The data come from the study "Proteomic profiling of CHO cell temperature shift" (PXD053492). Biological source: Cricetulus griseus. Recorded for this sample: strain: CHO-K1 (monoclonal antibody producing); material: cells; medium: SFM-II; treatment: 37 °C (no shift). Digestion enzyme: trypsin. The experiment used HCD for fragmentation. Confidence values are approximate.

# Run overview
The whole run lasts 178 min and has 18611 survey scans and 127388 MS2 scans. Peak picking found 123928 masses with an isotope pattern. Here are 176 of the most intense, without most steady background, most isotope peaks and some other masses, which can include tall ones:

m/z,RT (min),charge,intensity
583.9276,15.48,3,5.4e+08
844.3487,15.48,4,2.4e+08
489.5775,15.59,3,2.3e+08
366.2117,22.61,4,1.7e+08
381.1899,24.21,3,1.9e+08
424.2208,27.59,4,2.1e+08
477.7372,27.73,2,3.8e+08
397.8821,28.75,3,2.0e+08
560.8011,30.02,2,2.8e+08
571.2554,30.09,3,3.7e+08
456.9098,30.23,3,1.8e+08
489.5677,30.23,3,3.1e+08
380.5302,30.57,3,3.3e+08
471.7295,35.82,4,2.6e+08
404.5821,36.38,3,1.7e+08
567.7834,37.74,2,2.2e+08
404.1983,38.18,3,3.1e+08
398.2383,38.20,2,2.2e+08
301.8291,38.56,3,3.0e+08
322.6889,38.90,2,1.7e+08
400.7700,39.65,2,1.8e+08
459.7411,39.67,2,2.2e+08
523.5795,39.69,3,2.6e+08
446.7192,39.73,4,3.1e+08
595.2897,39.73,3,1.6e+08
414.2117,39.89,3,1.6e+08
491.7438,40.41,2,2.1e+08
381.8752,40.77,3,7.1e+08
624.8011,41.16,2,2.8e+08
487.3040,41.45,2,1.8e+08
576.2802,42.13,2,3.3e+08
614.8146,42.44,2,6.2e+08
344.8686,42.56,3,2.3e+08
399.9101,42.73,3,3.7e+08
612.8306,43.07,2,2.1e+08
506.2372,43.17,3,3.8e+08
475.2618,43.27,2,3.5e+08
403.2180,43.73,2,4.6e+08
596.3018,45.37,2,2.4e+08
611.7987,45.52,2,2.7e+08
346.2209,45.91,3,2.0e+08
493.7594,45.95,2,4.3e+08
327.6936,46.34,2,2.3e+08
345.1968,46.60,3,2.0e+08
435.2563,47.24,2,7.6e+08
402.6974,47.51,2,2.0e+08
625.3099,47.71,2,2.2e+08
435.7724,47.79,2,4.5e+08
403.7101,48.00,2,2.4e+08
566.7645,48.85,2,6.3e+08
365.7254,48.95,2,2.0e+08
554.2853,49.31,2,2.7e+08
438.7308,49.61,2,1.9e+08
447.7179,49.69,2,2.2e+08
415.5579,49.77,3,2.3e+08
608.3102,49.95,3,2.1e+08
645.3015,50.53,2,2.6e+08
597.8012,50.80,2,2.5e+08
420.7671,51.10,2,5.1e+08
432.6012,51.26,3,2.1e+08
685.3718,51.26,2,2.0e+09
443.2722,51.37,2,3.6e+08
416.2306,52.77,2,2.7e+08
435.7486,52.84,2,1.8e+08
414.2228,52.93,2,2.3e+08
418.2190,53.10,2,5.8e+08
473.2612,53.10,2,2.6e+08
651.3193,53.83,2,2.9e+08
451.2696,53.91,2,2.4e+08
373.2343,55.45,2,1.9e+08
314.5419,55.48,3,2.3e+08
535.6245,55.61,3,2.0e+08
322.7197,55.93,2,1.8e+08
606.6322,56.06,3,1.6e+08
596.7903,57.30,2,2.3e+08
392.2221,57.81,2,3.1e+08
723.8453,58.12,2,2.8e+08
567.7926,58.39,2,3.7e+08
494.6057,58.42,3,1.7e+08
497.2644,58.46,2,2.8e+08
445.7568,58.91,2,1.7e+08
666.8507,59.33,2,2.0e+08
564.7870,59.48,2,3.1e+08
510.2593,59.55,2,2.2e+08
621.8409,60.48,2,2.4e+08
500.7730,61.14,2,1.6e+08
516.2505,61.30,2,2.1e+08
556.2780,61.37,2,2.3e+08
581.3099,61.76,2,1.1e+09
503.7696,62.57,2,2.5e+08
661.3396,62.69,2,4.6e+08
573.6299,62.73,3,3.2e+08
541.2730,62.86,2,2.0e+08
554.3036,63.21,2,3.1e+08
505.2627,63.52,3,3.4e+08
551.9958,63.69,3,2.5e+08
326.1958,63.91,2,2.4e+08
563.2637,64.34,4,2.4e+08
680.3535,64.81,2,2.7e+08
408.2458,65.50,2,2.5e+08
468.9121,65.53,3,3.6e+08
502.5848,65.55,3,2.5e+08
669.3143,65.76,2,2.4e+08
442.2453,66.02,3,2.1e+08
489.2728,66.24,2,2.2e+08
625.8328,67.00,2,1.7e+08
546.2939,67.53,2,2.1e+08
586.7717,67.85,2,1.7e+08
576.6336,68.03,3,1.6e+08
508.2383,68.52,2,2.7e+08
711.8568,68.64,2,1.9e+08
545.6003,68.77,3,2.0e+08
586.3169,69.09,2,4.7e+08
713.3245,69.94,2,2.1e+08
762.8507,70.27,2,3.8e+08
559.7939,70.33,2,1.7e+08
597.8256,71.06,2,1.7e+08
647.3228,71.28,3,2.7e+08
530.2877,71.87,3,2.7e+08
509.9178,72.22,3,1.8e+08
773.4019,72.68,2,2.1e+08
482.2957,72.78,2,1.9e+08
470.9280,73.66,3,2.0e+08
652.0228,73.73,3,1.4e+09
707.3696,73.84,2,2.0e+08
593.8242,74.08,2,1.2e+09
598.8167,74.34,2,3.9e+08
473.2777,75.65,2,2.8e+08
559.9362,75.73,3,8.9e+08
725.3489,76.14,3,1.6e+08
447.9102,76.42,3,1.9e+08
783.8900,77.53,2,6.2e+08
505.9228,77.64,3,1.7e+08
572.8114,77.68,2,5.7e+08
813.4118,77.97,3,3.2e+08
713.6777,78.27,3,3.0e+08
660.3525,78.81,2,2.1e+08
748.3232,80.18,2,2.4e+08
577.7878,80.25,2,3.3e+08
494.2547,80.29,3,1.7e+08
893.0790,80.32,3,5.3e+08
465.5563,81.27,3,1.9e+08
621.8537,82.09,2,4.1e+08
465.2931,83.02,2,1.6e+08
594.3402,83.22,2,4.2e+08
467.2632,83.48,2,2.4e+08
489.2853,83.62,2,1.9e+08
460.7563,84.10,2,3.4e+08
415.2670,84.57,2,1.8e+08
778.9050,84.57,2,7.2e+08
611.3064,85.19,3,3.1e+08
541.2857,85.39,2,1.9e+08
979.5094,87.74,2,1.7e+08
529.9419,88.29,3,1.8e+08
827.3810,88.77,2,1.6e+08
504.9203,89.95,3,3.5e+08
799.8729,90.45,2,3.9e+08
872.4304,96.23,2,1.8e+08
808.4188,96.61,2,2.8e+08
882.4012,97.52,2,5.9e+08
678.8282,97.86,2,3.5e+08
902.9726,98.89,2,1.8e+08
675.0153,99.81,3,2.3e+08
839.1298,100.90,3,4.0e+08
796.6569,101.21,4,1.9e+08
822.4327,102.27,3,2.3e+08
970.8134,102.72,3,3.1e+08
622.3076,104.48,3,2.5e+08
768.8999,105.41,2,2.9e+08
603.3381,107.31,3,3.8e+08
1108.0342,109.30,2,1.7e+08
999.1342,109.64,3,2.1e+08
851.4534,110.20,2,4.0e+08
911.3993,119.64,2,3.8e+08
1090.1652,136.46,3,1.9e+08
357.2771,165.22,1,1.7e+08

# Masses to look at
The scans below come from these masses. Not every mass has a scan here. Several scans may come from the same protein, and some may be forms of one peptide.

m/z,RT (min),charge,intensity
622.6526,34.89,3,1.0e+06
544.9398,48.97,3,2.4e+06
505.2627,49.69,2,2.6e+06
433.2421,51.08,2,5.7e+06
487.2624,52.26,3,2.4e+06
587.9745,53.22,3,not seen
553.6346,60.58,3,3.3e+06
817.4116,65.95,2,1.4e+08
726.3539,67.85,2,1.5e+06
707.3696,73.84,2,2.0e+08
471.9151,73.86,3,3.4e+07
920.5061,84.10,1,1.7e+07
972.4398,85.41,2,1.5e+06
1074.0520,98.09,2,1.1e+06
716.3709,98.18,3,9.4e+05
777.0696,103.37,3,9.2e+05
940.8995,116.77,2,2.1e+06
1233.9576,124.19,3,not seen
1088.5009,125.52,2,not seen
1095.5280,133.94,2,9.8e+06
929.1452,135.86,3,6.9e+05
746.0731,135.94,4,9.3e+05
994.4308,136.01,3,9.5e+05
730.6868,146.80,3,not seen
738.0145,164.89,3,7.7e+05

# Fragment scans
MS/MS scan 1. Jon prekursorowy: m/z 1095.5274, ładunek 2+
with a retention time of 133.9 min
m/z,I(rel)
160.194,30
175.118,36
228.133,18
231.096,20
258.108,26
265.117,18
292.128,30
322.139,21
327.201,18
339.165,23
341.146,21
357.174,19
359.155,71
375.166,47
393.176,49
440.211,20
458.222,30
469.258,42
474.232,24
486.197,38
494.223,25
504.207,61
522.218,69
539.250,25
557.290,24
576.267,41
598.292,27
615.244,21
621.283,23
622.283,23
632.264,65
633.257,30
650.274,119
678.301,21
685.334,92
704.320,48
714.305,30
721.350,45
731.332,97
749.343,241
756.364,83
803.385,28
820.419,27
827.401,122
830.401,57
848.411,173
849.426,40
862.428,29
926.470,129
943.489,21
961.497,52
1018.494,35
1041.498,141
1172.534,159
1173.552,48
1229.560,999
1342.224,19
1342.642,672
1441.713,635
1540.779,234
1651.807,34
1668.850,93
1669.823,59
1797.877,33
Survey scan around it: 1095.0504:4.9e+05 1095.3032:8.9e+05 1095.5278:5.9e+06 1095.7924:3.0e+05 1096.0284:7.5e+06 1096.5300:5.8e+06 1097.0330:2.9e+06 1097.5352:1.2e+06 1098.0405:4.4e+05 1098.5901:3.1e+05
Likeliest peptide: AGYTEQVVIGMDVAASEFFR (99%)
Protein: phosphopyruvate hydratase (LOC113830659, A0A9J7JD91)
Peak identities: 175.118 y_1, 469.258 y_3, 598.292 y_4, 685.334 y_5, 756.364 y_6, 827.401 y_7, 926.470 y_8, 1041.498 y_9, 1172.534 y_10, 1229.560 y_11, 1342.642 y_12, 1441.713 y_13, 721.350 y_13^2, 1540.779 y_14, 1668.850 y_15, 1797.877 y_16, 292.128 b_3, 393.176 b_4, 522.218 b_5, 650.274 b_6, 749.343 b_7, 848.411 b_8, 961.497 b_9, 1651.807 y_15-NH3, 375.166 b_4-H2O, 504.207 b_5-H2O, 632.264 b_6-H2O, 633.257 b_6-NH3, 731.332 b_7-H2O, 830.401 b_8-H2O, 943.489 b_9-H2O, 494.223 a_5, 622.283 a_6, 820.419 a_8, 228.133 int QV, 231.096 int TE, 258.108 int EQ, 265.117 int YT, 322.139 int GYT, 327.201 int QVV, 339.165 int EQV-H2O, 341.146 int TEQ-H2O, 357.174 int EQV, 359.155 int TEQ, 458.222 int TEQV

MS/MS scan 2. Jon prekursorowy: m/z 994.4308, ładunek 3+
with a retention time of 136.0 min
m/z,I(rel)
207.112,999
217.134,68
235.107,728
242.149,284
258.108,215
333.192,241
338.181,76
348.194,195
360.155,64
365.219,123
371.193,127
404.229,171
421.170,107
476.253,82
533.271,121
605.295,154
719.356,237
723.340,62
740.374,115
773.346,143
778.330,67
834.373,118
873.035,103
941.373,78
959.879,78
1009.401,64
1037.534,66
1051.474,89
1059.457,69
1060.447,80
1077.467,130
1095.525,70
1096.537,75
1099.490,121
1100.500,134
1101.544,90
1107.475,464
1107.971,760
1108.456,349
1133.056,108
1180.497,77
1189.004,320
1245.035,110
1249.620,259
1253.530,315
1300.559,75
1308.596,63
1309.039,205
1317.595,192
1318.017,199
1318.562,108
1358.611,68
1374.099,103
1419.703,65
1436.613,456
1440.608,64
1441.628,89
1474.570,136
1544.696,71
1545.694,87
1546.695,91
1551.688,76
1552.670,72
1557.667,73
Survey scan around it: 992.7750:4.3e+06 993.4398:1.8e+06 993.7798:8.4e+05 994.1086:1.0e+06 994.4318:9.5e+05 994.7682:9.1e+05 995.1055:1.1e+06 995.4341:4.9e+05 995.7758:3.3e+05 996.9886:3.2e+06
Likeliest peptide: SFIQEYPVVSIEDPFDQDDWEAWK with a calcium ion in place of two protons (+37.947 Da) (unlocalised) (90%)
Protein: phosphopyruvate hydratase (LOC113830659, A0A9J7JD91)
Peak identities: 333.192 y_2, 404.229 y_3, 533.271 y_4, 719.356 y_5, 834.373 y_6, 1077.467 y_8, 1436.613 y_11, 959.879 y_15^2, 1009.401 y_16^2, 1107.475 y_18^2, 1189.004 y_19^2, 1253.530 y_20^2, 1374.099 y_22^2, 235.107 b_2, 348.194 b_3, 476.253 b_4, 605.295 b_5, 1545.694 b_13, 1059.457 y_8-H2O, 1060.447 y_8-NH3, 1180.497 y_19-NH3^2, 1309.039 y_21-NH3^2, 207.112 a_2, 242.149 int IQ, 258.108 int QE, 360.155 int DPF, 371.193 int IQE, 421.170 int QEY, 1107.971 y_18^2+i, 1546.695 b_13+i

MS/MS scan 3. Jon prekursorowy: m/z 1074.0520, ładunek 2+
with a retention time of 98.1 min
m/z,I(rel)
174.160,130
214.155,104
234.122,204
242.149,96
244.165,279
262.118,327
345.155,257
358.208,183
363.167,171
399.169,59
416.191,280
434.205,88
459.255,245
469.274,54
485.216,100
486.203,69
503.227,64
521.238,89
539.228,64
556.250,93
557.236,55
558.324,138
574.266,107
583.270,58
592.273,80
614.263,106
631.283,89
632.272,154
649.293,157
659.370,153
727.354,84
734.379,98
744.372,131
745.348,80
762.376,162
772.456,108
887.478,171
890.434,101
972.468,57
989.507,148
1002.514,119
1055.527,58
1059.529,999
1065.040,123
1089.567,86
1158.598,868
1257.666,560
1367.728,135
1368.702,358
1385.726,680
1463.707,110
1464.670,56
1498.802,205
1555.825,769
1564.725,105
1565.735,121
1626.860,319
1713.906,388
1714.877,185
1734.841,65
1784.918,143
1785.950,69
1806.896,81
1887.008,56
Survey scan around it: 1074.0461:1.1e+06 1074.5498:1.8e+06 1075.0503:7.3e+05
Likeliest peptide: NFTASAGIQVVGDDLTVTNPK (99%)
Protein: phosphopyruvate hydratase (LOC113830659, A0A9J7JD91)
Peak identities: 244.165 y_2, 358.208 y_3, 459.255 y_4, 558.324 y_5, 659.370 y_6, 772.456 y_7, 887.478 y_8, 1002.514 y_9, 1059.529 y_10, 1158.598 y_11, 1257.666 y_12, 1385.726 y_13, 1498.802 y_14, 1555.825 y_15, 1626.860 y_16, 1713.906 y_17, 1784.918 y_18, 262.118 b_2, 363.167 b_3, 434.205 b_4, 521.238 b_5, 592.273 b_6, 649.293 b_7, 762.376 b_8, 890.434 b_9, 989.507 b_10, 1367.728 y_13-H2O, 1368.702 y_13-NH3, 345.155 b_3-H2O, 416.191 b_4-H2O, 503.227 b_5-H2O, 574.266 b_6-H2O, 631.283 b_7-H2O, 632.272 b_7-NH3, 744.372 b_8-H2O, 745.348 b_8-NH3, 972.468 b_10-NH3, 234.122 a_2, 734.379 a_8, 1065.040 parent-H2O^2, 214.155 int IQ-CO, 242.149 int IQ

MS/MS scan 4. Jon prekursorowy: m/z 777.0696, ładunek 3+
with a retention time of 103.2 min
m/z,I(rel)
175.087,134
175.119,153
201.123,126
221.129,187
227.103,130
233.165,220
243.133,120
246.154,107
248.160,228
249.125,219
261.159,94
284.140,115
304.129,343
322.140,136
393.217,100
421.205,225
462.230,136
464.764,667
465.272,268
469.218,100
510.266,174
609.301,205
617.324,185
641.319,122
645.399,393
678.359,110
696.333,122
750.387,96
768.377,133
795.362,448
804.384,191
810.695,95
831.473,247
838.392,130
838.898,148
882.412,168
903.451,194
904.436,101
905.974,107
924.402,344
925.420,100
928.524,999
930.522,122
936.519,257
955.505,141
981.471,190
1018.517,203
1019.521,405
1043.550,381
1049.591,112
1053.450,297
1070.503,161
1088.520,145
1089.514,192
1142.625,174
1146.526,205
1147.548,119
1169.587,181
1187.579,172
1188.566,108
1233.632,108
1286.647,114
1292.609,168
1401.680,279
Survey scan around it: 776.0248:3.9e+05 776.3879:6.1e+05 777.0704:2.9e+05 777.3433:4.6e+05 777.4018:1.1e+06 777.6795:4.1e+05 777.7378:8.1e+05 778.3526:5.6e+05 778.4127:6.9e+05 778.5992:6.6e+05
Likeliest peptide: ASYVVWGHSTVVDPWGQVLTK (90%)
Protein: Omega-amidase NIT2 (Nit2, G3HMN4)
Peak identities: 248.160 y_2, 645.399 y_6, 831.473 y_7, 928.524 y_8, 464.764 y_8^2, 1043.550 y_9, 1142.625 y_10, 322.140 b_3, 421.205 b_4, 1088.520 b_10, 1187.579 b_11, 1286.647 b_12, 1401.680 b_13, 304.129 b_3-H2O, 882.412 b_8-H2O, 1070.503 b_10-H2O, 1169.587 b_11-H2O, 469.218 int PWGQ, 1089.514 b_10+i

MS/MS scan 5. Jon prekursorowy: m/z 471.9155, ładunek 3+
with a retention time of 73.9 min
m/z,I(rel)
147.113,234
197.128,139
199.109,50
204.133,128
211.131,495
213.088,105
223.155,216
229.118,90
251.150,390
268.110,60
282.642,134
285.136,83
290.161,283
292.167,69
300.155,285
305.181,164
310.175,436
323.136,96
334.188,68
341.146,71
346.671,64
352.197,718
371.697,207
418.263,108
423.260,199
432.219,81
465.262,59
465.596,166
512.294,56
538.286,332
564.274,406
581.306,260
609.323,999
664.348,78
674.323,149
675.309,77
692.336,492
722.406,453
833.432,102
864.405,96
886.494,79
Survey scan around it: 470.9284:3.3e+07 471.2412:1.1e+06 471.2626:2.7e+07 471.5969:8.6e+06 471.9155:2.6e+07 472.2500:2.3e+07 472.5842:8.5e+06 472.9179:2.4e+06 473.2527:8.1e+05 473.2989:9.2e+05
Likeliest peptide: HITPDQLADLYK (99%)
Protein: phosphopyruvate hydratase (LOC113830659, A0A9J7JD91)
Peak identities: 147.113 y_1, 310.175 y_2, 423.260 y_3, 538.286 y_4, 609.323 y_5, 722.406 y_6, 251.150 b_2, 352.197 b_3, 564.274 b_5, 282.642 b_5^2, 692.336 b_6, 346.671 b_6^2, 292.167 y_2-H2O, 833.432 y_7-NH3, 334.188 b_3-H2O, 674.323 b_6-H2O, 675.309 b_6-NH3, 223.155 a_2, 199.109 int TP, 213.088 int PD, 229.118 int DL, 300.155 int LAD, 341.146 int PDQ

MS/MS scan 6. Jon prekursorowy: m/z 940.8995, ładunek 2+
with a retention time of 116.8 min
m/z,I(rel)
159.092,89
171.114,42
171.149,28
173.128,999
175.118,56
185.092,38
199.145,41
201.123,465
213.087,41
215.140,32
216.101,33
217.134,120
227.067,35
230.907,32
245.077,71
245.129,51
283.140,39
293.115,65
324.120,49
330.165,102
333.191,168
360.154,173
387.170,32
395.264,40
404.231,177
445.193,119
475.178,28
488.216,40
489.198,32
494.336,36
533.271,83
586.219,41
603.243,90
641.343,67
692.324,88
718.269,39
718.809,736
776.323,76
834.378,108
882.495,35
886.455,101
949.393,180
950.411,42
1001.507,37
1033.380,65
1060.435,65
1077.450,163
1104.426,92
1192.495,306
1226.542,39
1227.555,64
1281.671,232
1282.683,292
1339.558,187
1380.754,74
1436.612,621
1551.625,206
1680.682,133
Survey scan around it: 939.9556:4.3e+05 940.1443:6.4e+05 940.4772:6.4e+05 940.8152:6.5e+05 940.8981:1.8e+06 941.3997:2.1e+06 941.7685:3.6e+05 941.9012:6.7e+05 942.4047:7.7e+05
Against scan 2, the neutral mass is about 1100.49 Da lighter. Shared peaks include that scan's y_2, y_3, y_4, y_6 and y_11.
Likeliest peptide: SIEDPFDQDDWEAWK (99%)
Protein: phosphopyruvate hydratase (LOC113830659, A0A9J7JD91)
Peak identities: 333.191 y_2, 404.231 y_3, 533.271 y_4, 834.378 y_6, 1192.495 y_9, 1339.558 y_10, 1436.612 y_11, 718.809 y_11^2, 1551.625 y_12, 776.323 y_12^2, 1680.682 y_13, 201.123 b_2, 330.165 b_3, 445.193 b_4, 1060.435 y_8-NH3, 173.128 a_2, 185.092 int DP-CO, 213.087 int DP, 217.134 int PF-CO, 227.067 int ED-H2O, 245.077 int ED, 245.129 int PF, 360.154 int DPF, 488.216 int PFDQ, 489.198 int EDPF, 603.243 int PFDQD, 718.269 int PFDQDD, 159.092 imm W

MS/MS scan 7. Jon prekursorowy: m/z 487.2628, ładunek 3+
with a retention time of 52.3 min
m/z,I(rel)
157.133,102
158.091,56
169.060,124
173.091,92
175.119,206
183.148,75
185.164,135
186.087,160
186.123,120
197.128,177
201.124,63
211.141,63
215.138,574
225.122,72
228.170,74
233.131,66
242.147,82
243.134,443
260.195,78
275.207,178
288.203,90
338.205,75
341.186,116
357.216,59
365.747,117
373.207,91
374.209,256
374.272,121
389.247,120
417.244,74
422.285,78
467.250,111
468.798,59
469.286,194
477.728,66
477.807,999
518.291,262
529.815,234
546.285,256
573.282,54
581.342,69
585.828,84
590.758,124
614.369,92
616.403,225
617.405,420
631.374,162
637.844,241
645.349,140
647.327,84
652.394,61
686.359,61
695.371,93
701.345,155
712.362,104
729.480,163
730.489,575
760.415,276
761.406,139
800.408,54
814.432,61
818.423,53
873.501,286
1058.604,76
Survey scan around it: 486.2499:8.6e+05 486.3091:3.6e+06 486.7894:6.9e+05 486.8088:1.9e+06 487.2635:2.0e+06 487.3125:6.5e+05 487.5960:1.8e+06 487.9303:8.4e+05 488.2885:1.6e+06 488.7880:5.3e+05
Likeliest peptide: ANSEGKLEIETLR (99%)
Protein: CAP-Gly domain-containing linker protein 1 isoform X1 (Clip1, A0A9J7GTR7)
Peak identities: 175.119 y_1, 288.203 y_2, 389.247 y_3, 518.291 y_4, 631.374 y_5, 760.415 y_6, 873.501 y_7, 1058.604 y_9, 529.815 y_9^2, 637.844 y_11^2, 186.087 b_2, 186.123 y_3-H2O^2, 585.828 y_10-NH3^2, 686.359 y_12-NH3^2, 169.060 b_2-NH3, 158.091 a_2

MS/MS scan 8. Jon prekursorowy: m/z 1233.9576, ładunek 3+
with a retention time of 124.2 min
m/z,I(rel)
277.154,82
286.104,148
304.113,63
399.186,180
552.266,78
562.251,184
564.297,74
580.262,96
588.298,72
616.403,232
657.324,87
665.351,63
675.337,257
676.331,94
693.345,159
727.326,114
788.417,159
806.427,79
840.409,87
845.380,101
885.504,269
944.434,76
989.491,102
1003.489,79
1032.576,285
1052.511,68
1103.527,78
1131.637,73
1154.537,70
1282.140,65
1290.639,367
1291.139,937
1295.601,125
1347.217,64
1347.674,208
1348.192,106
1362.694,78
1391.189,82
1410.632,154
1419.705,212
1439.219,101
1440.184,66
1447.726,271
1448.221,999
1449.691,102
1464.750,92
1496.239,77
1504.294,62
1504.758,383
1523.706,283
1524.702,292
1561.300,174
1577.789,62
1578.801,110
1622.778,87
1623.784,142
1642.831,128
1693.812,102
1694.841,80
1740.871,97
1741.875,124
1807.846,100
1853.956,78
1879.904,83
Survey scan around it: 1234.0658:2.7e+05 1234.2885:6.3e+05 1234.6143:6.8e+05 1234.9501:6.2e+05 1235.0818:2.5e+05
Likeliest peptide: ESSIYLIGGSIPEEDAGKLYNTC[+57.0215]AVFGPDGSLLVK (90%)
Protein: Omega-amidase NIT2 (Nit2, G3HMN4)
Peak identities: 616.403 y_6, 885.504 y_9, 1032.576 y_10, 1131.637 y_11, 1362.694 y_13, 1577.789 y_15, 1740.871 y_16, 1853.956 y_17, 1290.639 y_24^2, 1447.726 y_28^2, 304.113 b_3, 580.262 b_5, 693.345 b_6, 806.427 b_7, 1282.140 y_24-NH3^2, 1439.219 y_28-NH3^2, 286.104 b_3-H2O, 399.186 b_4-H2O, 562.251 b_5-H2O, 675.337 b_6-H2O, 788.417 b_7-H2O, 989.491 b_10-H2O, 552.266 a_5, 665.351 a_6, 1291.139 y_24^2+i, 1578.801 y_15+i, 1741.875 y_16+i

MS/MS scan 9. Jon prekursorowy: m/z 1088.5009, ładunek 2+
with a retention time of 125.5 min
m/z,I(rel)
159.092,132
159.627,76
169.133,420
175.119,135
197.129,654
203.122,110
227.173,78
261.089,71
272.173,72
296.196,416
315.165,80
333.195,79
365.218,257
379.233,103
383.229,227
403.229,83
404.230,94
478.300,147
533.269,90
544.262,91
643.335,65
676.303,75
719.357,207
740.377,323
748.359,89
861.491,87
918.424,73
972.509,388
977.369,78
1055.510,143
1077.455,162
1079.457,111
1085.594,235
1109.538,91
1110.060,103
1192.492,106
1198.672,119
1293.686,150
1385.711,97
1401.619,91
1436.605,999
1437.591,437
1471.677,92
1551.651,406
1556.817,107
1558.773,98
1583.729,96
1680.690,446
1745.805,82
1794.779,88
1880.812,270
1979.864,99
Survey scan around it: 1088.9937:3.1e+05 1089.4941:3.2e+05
Compared with scan 6, the neutral mass is about 295.20 Da heavier. Recurring here: that scan's y_2, y_3, y_4, y_9, y_11, y_12 and y_13.
Likeliest peptide: PVVSIEDPFDQDDWEAWK (99%)
Protein: phosphopyruvate hydratase (LOC113830659, A0A9J7JD91)
Peak identities: 333.195 y_2, 404.230 y_3, 533.269 y_4, 719.357 y_5, 1077.455 y_8, 1192.492 y_9, 1436.605 y_11, 1551.651 y_12, 1680.690 y_13, 1880.812 y_15, 1979.864 y_16, 197.129 b_2, 296.196 b_3, 383.229 b_4, 740.377 b_7, 365.218 b_4-H2O, 478.300 b_5-H2O, 169.133 a_2, 159.092 imm W

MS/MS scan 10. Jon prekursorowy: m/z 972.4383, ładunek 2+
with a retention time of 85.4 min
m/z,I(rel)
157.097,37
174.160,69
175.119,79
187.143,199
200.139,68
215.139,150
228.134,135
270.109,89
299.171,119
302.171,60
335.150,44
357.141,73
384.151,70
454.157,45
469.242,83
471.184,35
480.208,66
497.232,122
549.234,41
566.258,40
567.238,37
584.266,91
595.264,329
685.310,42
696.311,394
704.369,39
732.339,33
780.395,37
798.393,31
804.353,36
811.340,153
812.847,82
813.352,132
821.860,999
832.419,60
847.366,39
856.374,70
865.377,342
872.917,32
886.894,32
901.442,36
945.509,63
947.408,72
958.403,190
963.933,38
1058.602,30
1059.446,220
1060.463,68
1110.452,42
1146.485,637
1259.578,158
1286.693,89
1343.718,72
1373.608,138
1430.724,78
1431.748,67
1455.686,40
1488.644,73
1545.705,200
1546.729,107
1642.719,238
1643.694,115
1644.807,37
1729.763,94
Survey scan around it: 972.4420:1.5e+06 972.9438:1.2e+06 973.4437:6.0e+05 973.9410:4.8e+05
Likeliest peptide: TLSPGDNLSTFDTPYC[+57.0215]R (99%)
Protein: Omega-amidase NIT2 (Nit2, G3HMN4)
Peak identities: 175.119 y_1, 335.150 y_2, 595.264 y_4, 696.311 y_5, 811.340 y_6, 958.403 y_7, 1059.446 y_8, 1146.485 y_9, 1259.578 y_10, 1373.608 y_11, 1488.644 y_12, 1642.719 y_14, 821.860 y_14^2, 1729.763 y_15, 865.377 y_15^2, 215.139 b_2, 302.171 b_3, 685.310 b_7, 798.393 b_8, 812.847 y_14-H2O^2, 813.352 y_14-NH3^2, 856.374 y_15-H2O^2, 780.395 b_8-H2O, 187.143 a_2, 963.933 parent-NH3^2, 200.139 int NL-CO, 228.134 int NL, 270.109 int PGD, 357.141 int SPGD, 384.151 int PGDN, 497.232 int PGDNL, 584.266 int PGDNLS

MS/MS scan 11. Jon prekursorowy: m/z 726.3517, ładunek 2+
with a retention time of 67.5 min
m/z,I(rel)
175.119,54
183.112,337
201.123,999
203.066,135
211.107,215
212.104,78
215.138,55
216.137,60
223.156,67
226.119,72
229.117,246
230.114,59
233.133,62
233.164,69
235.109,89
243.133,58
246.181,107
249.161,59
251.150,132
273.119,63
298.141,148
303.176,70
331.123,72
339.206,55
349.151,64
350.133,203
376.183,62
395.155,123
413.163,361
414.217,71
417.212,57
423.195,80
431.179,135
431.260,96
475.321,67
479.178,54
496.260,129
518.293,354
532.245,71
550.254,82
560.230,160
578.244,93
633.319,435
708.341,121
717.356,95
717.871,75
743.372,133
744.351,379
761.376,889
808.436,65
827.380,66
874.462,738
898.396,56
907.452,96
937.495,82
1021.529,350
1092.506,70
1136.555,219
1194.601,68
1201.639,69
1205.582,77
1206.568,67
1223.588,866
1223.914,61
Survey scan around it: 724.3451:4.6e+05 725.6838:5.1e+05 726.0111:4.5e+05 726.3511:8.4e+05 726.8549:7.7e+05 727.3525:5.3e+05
Likeliest peptide: EVSDFIQDSGQVK (99%)
Protein: Sperm-associated antigen 7 (Spag7, G3GYC8)
Peak identities: 246.181 y_2, 431.260 y_4, 518.293 y_5, 633.319 y_6, 761.376 y_7, 874.462 y_8, 1021.529 y_9, 1136.555 y_10, 1223.588 y_11, 229.117 b_2, 431.179 b_4, 578.244 b_5, 743.372 y_7-H2O, 744.351 y_7-NH3, 1205.582 y_11-H2O, 1206.568 y_11-NH3, 211.107 b_2-H2O, 298.141 b_3-H2O, 413.163 b_4-H2O, 560.230 b_5-H2O, 201.123 a_2, 550.254 a_5, 203.066 int SD, 273.119 int SGQ, 331.123 int QDS, 350.133 int SDF, 376.183 int DFI

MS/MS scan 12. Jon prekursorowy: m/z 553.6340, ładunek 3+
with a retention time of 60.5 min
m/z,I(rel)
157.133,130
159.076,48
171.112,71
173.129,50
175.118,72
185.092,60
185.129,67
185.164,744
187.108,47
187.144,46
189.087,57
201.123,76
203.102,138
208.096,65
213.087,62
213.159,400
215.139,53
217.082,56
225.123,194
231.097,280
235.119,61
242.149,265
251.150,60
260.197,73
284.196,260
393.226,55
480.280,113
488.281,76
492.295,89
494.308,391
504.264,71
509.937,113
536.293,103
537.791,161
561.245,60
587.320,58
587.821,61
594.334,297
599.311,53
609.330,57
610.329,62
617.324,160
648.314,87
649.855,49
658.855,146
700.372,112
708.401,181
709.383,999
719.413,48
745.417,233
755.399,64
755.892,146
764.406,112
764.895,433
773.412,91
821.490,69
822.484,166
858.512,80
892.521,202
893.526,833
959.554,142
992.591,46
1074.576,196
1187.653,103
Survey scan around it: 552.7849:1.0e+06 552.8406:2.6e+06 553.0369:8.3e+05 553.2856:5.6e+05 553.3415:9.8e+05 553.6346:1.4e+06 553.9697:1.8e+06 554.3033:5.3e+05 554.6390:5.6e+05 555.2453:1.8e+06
Likeliest peptide: LQTELDTLKENNLK (99%)
Protein: CAP-Gly domain-containing linker protein 1 isoform X1 (Clip1, A0A9J7GTR7)
Peak identities: 260.197 y_2, 488.281 y_4, 617.324 y_5, 745.417 y_6, 858.512 y_7, 959.554 y_8, 480.280 y_8^2, 1074.576 y_9, 537.791 y_9^2, 1187.653 y_10, 594.334 y_10^2, 658.855 y_11^2, 709.383 y_12^2, 773.412 y_13^2, 242.149 b_2, 599.311 y_5-H2O, 649.855 y_11-H2O^2, 700.372 y_12-H2O^2, 764.406 y_13-H2O^2, 764.895 y_13-NH3^2, 225.123 b_2-NH3, 187.144 int TL-CO, 189.087 int DT-CO, 203.102 int TE-CO, 213.087 int TE-H2O, 215.139 int TL, 217.082 int DT, 231.097 int TE
Likely co-fragmented peptide: LVAIVDPHIK (2+, m/z 552.84): 213.159 b_2, 284.196 b_3, 494.308 y_4, 609.330 y_5, 708.401 y_6, 821.490 y_7, 892.521 y_8

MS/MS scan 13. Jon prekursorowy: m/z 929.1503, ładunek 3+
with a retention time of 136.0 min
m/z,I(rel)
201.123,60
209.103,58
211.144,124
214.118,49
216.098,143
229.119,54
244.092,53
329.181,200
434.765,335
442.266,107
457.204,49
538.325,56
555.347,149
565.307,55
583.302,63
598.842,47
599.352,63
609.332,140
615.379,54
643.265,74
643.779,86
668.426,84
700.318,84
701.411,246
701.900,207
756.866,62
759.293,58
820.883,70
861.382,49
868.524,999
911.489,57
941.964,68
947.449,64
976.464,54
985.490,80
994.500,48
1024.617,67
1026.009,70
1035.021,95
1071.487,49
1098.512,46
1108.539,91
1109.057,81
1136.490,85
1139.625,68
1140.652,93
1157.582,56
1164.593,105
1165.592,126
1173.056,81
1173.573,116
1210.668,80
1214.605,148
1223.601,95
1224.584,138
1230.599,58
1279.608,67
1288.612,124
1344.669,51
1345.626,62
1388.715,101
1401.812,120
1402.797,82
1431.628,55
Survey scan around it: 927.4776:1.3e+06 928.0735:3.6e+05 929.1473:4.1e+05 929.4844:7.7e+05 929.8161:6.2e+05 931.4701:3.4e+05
Likeliest peptide: TNILLLGDSMGDLTMADGVPGVQNILK (90%)
Protein: 5'-nucleotidase (Nt5c3b, G3HLV2)
Peak identities: 615.379 y_5, 868.524 y_8, 434.765 y_8^2, 1024.617 y_10, 1139.625 y_11, 1210.668 y_12, 216.098 b_2, 329.181 b_3, 442.266 b_4, 555.347 b_5, 668.426 b_6, 1230.599 b_12, 538.325 b_5-NH3, 244.092 int ADG, 609.332 int PGVQNI

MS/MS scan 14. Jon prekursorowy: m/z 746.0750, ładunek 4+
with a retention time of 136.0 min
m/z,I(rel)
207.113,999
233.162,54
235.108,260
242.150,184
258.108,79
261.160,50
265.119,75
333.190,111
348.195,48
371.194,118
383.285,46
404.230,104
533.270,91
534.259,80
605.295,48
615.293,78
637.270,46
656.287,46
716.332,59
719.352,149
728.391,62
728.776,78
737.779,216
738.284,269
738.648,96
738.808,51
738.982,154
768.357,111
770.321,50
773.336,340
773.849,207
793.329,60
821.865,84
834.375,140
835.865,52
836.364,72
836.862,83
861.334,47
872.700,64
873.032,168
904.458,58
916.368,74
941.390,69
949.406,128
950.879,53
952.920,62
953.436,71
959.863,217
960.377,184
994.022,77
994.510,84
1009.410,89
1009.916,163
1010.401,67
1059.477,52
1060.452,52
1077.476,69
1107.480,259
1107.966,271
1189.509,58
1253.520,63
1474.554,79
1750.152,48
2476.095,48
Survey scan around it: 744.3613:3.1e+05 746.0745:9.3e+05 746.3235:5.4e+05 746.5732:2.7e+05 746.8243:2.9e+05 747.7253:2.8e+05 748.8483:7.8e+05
Same neutral mass as scan 2, in a different charge state and at about the same time. A modification may sit on another residue here, which would move the fragments between the two sites. Shared peaks include scan 2's y_4, y_5, y_6, y_8, y_15^2, y_16^2, y_18^2 and y_20^2.
Likeliest peptide: SFIQEYPVVSIEDPFDQDDWEAWK and a calcium ion in place of two protons (+37.947 Da), position not fixed by the fragments (90%)
Protein: phosphopyruvate hydratase (LOC113830659, A0A9J7JD91)
Peak identities: 333.190 y_2, 404.230 y_3, 533.270 y_4, 719.352 y_5, 834.375 y_6, 949.406 y_7, 1077.476 y_8, 1474.554 y_11, 737.779 y_11^2, 916.368 y_14^2, 959.863 y_15^2, 1009.410 y_16^2, 1107.480 y_18^2, 1253.520 y_20^2, 235.108 b_2, 348.195 b_3, 605.295 b_5, 768.357 b_6, 1060.452 y_8-NH3, 728.776 y_11-H2O^2, 950.879 y_15-H2O^2, 207.113 a_2, 242.150 int IQ, 258.108 int QE, 261.160 int FI, 371.194 int IQE, 534.259 int IQEY, 738.284 y_11^2+i, 1009.916 y_16^2+i

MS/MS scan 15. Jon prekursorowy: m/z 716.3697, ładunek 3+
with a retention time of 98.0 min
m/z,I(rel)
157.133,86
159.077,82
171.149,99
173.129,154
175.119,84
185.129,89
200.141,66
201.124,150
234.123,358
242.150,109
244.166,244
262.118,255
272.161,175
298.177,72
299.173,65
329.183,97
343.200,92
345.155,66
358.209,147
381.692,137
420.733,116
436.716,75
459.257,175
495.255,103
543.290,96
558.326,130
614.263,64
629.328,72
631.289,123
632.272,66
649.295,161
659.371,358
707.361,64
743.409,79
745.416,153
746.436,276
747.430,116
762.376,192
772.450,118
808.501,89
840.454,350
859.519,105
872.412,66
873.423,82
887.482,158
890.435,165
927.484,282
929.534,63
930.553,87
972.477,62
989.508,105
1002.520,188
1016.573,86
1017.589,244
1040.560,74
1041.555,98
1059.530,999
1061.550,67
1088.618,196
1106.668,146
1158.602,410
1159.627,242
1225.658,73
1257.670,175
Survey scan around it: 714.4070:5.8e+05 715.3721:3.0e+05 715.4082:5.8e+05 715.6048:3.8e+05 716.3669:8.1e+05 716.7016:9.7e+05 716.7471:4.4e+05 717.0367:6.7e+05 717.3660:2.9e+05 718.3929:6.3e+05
Same neutral mass as scan 3, at another charge and at about the same time. Shared peaks include that scan's y_5, y_6, y_7, y_8, y_9, y_10, y_11 and y_12.
Likeliest peptide: NFTASAGIQVVGDDLTVTNPK (99%)
Protein: phosphopyruvate hydratase (LOC113830659, A0A9J7JD91)
Peak identities: 244.166 y_2, 358.209 y_3, 459.257 y_4, 558.326 y_5, 659.371 y_6, 772.450 y_7, 887.482 y_8, 1002.520 y_9, 1059.530 y_10, 1158.602 y_11, 1257.670 y_12, 262.118 b_2, 649.295 b_7, 762.376 b_8, 890.435 b_9, 989.508 b_10, 345.155 b_3-H2O, 631.289 b_7-H2O, 632.272 b_7-NH3, 972.477 b_10-NH3, 234.123 a_2, 159.077 int AS, 173.129 int TV-CO, 201.124 int TV, 242.150 int IQ, 299.173 int GIQ, 329.183 int SAGI

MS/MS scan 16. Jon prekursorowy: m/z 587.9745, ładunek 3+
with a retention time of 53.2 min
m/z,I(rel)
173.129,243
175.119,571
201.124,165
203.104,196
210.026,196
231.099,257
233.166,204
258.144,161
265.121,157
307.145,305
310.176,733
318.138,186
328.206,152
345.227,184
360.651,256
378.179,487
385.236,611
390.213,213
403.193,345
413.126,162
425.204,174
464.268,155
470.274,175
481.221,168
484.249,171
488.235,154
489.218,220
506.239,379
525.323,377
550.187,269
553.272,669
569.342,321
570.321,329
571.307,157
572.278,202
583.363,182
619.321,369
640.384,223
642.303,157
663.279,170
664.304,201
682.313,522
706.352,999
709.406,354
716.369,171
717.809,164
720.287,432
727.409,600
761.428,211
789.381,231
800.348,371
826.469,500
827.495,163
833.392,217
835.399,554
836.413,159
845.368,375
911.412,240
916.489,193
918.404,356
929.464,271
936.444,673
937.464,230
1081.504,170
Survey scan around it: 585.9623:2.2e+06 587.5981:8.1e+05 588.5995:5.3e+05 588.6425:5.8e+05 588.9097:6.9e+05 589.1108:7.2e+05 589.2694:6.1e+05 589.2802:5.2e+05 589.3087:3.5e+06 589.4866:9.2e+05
Likeliest peptide: KVNQIGSVTESIQAC[+57.0215]K (50%) / KVNQIGSVTESLQAC[+57.0215]K (50%)
Protein: phosphopyruvate hydratase (LOC113830659, A0A9J7JD91)
Peak identities, assuming the first: 307.145 y_2, 378.179 y_3, 506.239 y_4, 619.321 y_5, 706.352 y_6, 835.399 y_7, 936.444 y_8, 470.274 b_4, 583.363 b_5, 640.384 b_6, 727.409 b_7, 826.469 b_8, 464.268 b_9^2, 489.218 y_4-NH3, 553.272 y_10-NH3^2, 709.406 b_7-H2O, 258.144 int IGS

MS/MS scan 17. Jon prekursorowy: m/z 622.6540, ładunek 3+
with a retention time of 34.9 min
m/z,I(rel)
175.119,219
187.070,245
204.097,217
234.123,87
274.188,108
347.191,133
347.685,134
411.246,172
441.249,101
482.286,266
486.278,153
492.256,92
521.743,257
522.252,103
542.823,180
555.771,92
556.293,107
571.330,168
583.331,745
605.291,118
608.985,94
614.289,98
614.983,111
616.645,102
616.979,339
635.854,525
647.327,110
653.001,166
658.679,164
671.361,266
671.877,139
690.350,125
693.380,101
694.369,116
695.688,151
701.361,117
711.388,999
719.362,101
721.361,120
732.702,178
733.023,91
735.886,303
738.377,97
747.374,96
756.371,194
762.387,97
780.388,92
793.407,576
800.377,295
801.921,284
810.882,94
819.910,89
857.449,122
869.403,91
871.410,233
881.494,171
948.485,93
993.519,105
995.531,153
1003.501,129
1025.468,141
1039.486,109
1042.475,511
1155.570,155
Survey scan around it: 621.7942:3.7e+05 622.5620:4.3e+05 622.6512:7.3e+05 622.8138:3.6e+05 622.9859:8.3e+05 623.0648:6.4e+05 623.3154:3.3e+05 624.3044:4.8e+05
Likeliest peptide: KVQAEDEANGLQTAHVR (99%)
Protein: CAP-Gly domain-containing linker protein 1 isoform X1 (Clip1, A0A9J7GTR7)
Peak identities: 175.119 y_1, 274.188 y_2, 411.246 y_3, 482.286 y_4, 583.331 y_5, 711.388 y_6, 881.494 y_8, 441.249 y_8^2, 995.531 y_9, 800.377 b_7, 871.410 b_8, 1042.475 b_10, 521.743 b_10^2, 1155.570 b_11, 693.380 y_6-H2O, 694.369 y_6-NH3, 347.191 y_6-H2O^2, 347.685 y_6-NH3^2, 810.882 y_15-H2O^2, 616.645 parent-H2O^3, 616.979 parent-NH3^3

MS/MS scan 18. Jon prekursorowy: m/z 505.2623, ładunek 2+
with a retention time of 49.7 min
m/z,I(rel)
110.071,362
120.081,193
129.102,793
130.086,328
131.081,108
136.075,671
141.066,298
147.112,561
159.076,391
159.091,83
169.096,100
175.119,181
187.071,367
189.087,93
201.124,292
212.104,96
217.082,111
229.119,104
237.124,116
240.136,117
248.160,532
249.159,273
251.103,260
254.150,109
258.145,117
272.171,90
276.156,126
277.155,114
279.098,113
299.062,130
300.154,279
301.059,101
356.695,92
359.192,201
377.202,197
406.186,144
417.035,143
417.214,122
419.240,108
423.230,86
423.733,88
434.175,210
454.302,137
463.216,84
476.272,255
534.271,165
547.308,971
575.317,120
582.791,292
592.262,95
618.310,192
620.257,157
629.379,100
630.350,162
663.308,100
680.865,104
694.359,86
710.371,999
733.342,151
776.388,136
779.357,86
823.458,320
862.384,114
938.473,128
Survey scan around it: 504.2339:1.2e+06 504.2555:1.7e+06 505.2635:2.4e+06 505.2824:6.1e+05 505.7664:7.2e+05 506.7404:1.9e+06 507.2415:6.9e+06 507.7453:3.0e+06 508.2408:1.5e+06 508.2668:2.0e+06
Likeliest peptide: ADLYAVETK (99%)
Protein: Omega-amidase NIT2 (Nit2, G3HMN4)
Peak identities: 147.112 y_1, 248.160 y_2, 377.202 y_3, 476.272 y_4, 547.308 y_5, 710.371 y_6, 823.458 y_7, 938.473 y_8, 187.071 b_2, 300.154 b_3, 463.216 b_4, 129.102 y_1-H2O, 130.086 y_1-NH3, 359.192 y_3-H2O, 159.076 a_2, 201.124 int DL-CO, 229.119 int DL, 249.159 int LY-CO, 277.155 int LY, 136.075 imm Y

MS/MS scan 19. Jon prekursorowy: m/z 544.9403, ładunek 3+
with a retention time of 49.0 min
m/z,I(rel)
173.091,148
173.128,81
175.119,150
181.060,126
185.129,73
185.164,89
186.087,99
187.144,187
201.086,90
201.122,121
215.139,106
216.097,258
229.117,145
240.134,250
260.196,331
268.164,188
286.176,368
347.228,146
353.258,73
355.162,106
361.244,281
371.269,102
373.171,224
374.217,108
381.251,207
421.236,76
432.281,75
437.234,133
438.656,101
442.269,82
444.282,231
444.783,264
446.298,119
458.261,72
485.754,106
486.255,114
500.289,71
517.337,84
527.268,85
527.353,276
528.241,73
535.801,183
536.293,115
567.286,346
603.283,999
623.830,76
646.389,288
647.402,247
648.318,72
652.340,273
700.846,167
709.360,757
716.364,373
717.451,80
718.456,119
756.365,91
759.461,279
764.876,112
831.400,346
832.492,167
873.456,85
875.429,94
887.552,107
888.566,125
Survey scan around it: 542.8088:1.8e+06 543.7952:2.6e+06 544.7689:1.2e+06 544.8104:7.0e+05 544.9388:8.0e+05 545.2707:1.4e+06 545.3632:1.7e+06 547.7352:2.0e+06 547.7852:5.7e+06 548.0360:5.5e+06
Likeliest peptide: SQNGLYEIENGRPR (99%)
Protein: ADP-ribose pyrophosphatase, mitochondrial (Nudt9, G3IGY6)
Peak identities: 175.119 y_1, 421.236 y_7^2, 485.754 y_8^2, 567.286 y_9^2, 623.830 y_10^2, 652.340 y_11^2, 709.360 y_12^2, 216.097 b_2, 700.846 y_12-NH3^2, 764.876 y_13-NH3^2, 486.255 y_8^2+i

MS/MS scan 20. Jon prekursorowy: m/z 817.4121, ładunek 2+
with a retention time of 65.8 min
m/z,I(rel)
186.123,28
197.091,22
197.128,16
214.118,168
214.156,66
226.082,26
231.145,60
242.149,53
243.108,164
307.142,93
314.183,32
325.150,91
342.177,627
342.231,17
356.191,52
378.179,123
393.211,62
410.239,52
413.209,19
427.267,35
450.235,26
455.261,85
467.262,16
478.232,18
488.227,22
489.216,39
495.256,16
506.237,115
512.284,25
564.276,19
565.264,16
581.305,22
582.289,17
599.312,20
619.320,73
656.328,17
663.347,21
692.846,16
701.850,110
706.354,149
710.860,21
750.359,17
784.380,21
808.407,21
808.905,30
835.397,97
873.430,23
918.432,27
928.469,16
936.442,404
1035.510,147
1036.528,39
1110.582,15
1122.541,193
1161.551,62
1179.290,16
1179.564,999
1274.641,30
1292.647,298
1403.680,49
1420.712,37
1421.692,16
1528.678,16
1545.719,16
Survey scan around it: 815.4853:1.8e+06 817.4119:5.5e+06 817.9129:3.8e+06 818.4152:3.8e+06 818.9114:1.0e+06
Likeliest peptide: VNQIGSVTESLQAC[+57.0215]K (70%) / VNQIGSVTESIQAC[+57.0215]K (30%)
Protein: phosphopyruvate hydratase (LOC113830659, A0A9J7JD91)
Peak identities, assuming the first: 307.142 y_2, 378.179 y_3, 506.237 y_4, 619.320 y_5, 706.354 y_6, 835.397 y_7, 936.442 y_8, 1035.510 y_9, 1122.541 y_10, 1179.564 y_11, 1292.647 y_12, 1420.712 y_13, 710.860 y_13^2, 214.118 b_2, 342.177 b_3, 455.261 b_4, 512.284 b_5, 599.312 b_6, 928.469 b_9, 488.227 y_4-H2O, 489.216 y_4-NH3, 918.432 y_8-H2O, 1161.551 y_11-H2O, 1274.641 y_12-H2O, 1403.680 y_13-NH3, 701.850 y_13-H2O^2, 197.091 b_2-NH3, 325.150 b_3-NH3, 495.256 b_5-NH3, 581.305 b_6-H2O, 582.289 b_6-NH3, 1110.582 b_11-H2O, 186.123 a_2, 314.183 a_3, 427.267 a_4, 808.407 parent-H2O^2, 808.905 parent-NH3^2, 214.156 int QI-CO, 242.149 int QI, 243.108 int NQ, 356.191 int NQI, 413.209 int NQIG

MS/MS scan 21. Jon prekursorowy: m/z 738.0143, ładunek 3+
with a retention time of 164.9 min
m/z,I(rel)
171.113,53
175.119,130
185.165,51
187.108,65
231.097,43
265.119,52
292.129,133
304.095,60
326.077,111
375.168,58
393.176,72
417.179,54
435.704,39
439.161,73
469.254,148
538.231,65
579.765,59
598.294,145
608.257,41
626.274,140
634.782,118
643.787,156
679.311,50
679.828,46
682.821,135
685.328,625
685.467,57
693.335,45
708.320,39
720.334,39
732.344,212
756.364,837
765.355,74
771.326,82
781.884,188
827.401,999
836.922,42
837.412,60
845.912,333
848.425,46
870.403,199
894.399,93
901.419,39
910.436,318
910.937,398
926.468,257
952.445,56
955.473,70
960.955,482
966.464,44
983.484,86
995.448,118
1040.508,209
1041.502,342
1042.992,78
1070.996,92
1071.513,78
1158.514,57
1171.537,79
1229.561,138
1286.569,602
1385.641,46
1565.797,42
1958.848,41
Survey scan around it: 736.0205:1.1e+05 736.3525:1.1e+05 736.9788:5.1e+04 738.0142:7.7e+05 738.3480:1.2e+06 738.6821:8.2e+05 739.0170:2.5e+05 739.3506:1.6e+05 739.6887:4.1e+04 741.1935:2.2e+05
Likeliest peptide: not identified

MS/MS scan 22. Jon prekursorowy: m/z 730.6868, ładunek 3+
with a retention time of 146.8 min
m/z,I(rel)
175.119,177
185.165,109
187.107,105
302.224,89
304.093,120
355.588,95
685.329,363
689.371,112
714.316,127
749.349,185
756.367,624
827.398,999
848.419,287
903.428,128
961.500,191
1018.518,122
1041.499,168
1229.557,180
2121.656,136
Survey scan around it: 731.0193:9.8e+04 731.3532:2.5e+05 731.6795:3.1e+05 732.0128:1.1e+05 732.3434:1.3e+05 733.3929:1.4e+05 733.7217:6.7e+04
The same neutral mass as scan 1, at another charge, but 13 min later. Shared peaks include that scan's b_8, b_9, y_1, y_5, y_6, y_7, y_9 and y_11.
Likeliest peptide: AGYTEQVVIGMDVAASEFFR (90%)
Protein: phosphopyruvate hydratase (LOC113830659, A0A9J7JD91)
Peak identities: 175.119 y_1, 685.329 y_5, 756.367 y_6, 827.398 y_7, 1041.499 y_9, 1229.557 y_11, 749.349 b_7, 848.419 b_8, 961.500 b_9, 1018.518 b_10

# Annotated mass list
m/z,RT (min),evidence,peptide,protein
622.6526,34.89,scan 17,KVQAEDEANGLQTAHVR,Clip1
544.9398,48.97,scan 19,SQNGLYEIENGRPR,Nudt9
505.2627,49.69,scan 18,ADLYAVETK,Nit2
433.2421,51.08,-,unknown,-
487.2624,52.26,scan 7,ANSEGKLEIETLR,Clip1
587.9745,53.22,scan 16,KVNQIGSVTESIQAC[+57.0215]K (I or L uncertain),phosphopyruvate hydratase (A0A9J7JD91)
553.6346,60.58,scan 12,LQTELDTLKENNLK,Clip1
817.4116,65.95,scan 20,VNQIGSVTESLQAC[+57.0215]K (I or L uncertain),phosphopyruvate hydratase (A0A9J7JD91)
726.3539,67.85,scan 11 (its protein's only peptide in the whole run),EVSDFIQDSGQVK,Spag7 (rests on one peptide)
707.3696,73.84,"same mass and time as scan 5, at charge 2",HITPDQLADLYK,phosphopyruvate hydratase (A0A9J7JD91)
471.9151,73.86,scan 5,HITPDQLADLYK,phosphopyruvate hydratase (A0A9J7JD91)
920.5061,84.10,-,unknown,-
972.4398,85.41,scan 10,TLSPGDNLSTFDTPYC[+57.0215]R,Nit2
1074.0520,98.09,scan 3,NFTASAGIQVVGDDLTVTNPK,phosphopyruvate hydratase (A0A9J7JD91)
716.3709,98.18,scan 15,NFTASAGIQVVGDDLTVTNPK,phosphopyruvate hydratase (A0A9J7JD91)
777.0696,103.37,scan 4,ASYVVWGHSTVVDPWGQVLTK,Nit2
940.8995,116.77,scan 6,SIEDPFDQDDWEAWK,phosphopyruvate hydratase (A0A9J7JD91)
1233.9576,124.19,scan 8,ESSIYLIGGSIPEEDAGKLYNTC[+57.0215]AVFGPDGSLLVK,Nit2
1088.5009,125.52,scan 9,PVVSIEDPFDQDDWEAWK,phosphopyruvate hydratase (A0A9J7JD91)
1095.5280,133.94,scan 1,AGYTEQVVIGMDVAASEFFR,phosphopyruvate hydratase (A0A9J7JD91)
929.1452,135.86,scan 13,TNILLLGDSMGDLTMADGVPGVQNILK,Nt5c3b
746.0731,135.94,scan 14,SFIQEYPVVSIEDPFDQDDWEAWK with a calcium ion in place of two protons (+37.947 Da) (unlocalised),phosphopyruvate hydratase (A0A9J7JD91)
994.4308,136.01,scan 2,SFIQEYPVVSIEDPFDQDDWEAWK + a calcium ion in place of two protons (+37.947 Da) (site open),phosphopyruvate hydratase (A0A9J7JD91)
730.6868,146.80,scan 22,AGYTEQVVIGMDVAASEFFR,phosphopyruvate hydratase (A0A9J7JD91)
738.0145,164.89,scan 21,unknown,-

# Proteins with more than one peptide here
- Scans 1, 2, 3, 5, 6, 9, 14, 15, 16, 20 and 22: 8 peptides of phosphopyruvate hydratase (LOC113830659, A0A9J7JD91). These scans cover residues 234-253, 270-326 and 343-358 of its 434 residues.
- Scans 4, 8, 10 and 18: 4 peptides of Omega-amidase NIT2 (Nit2, G3HMN4). These scans cover residues 75-109, 131-147, 214-234 and 266-274 of its 276 residues.
- Scans 7, 12 and 17: 3 peptides of CAP-Gly domain-containing linker protein 1 isoform X1 (Clip1, A0A9J7GTR7). These scans cover residues 127-143, 781-793 and 1874-1887 of its 2193 residues.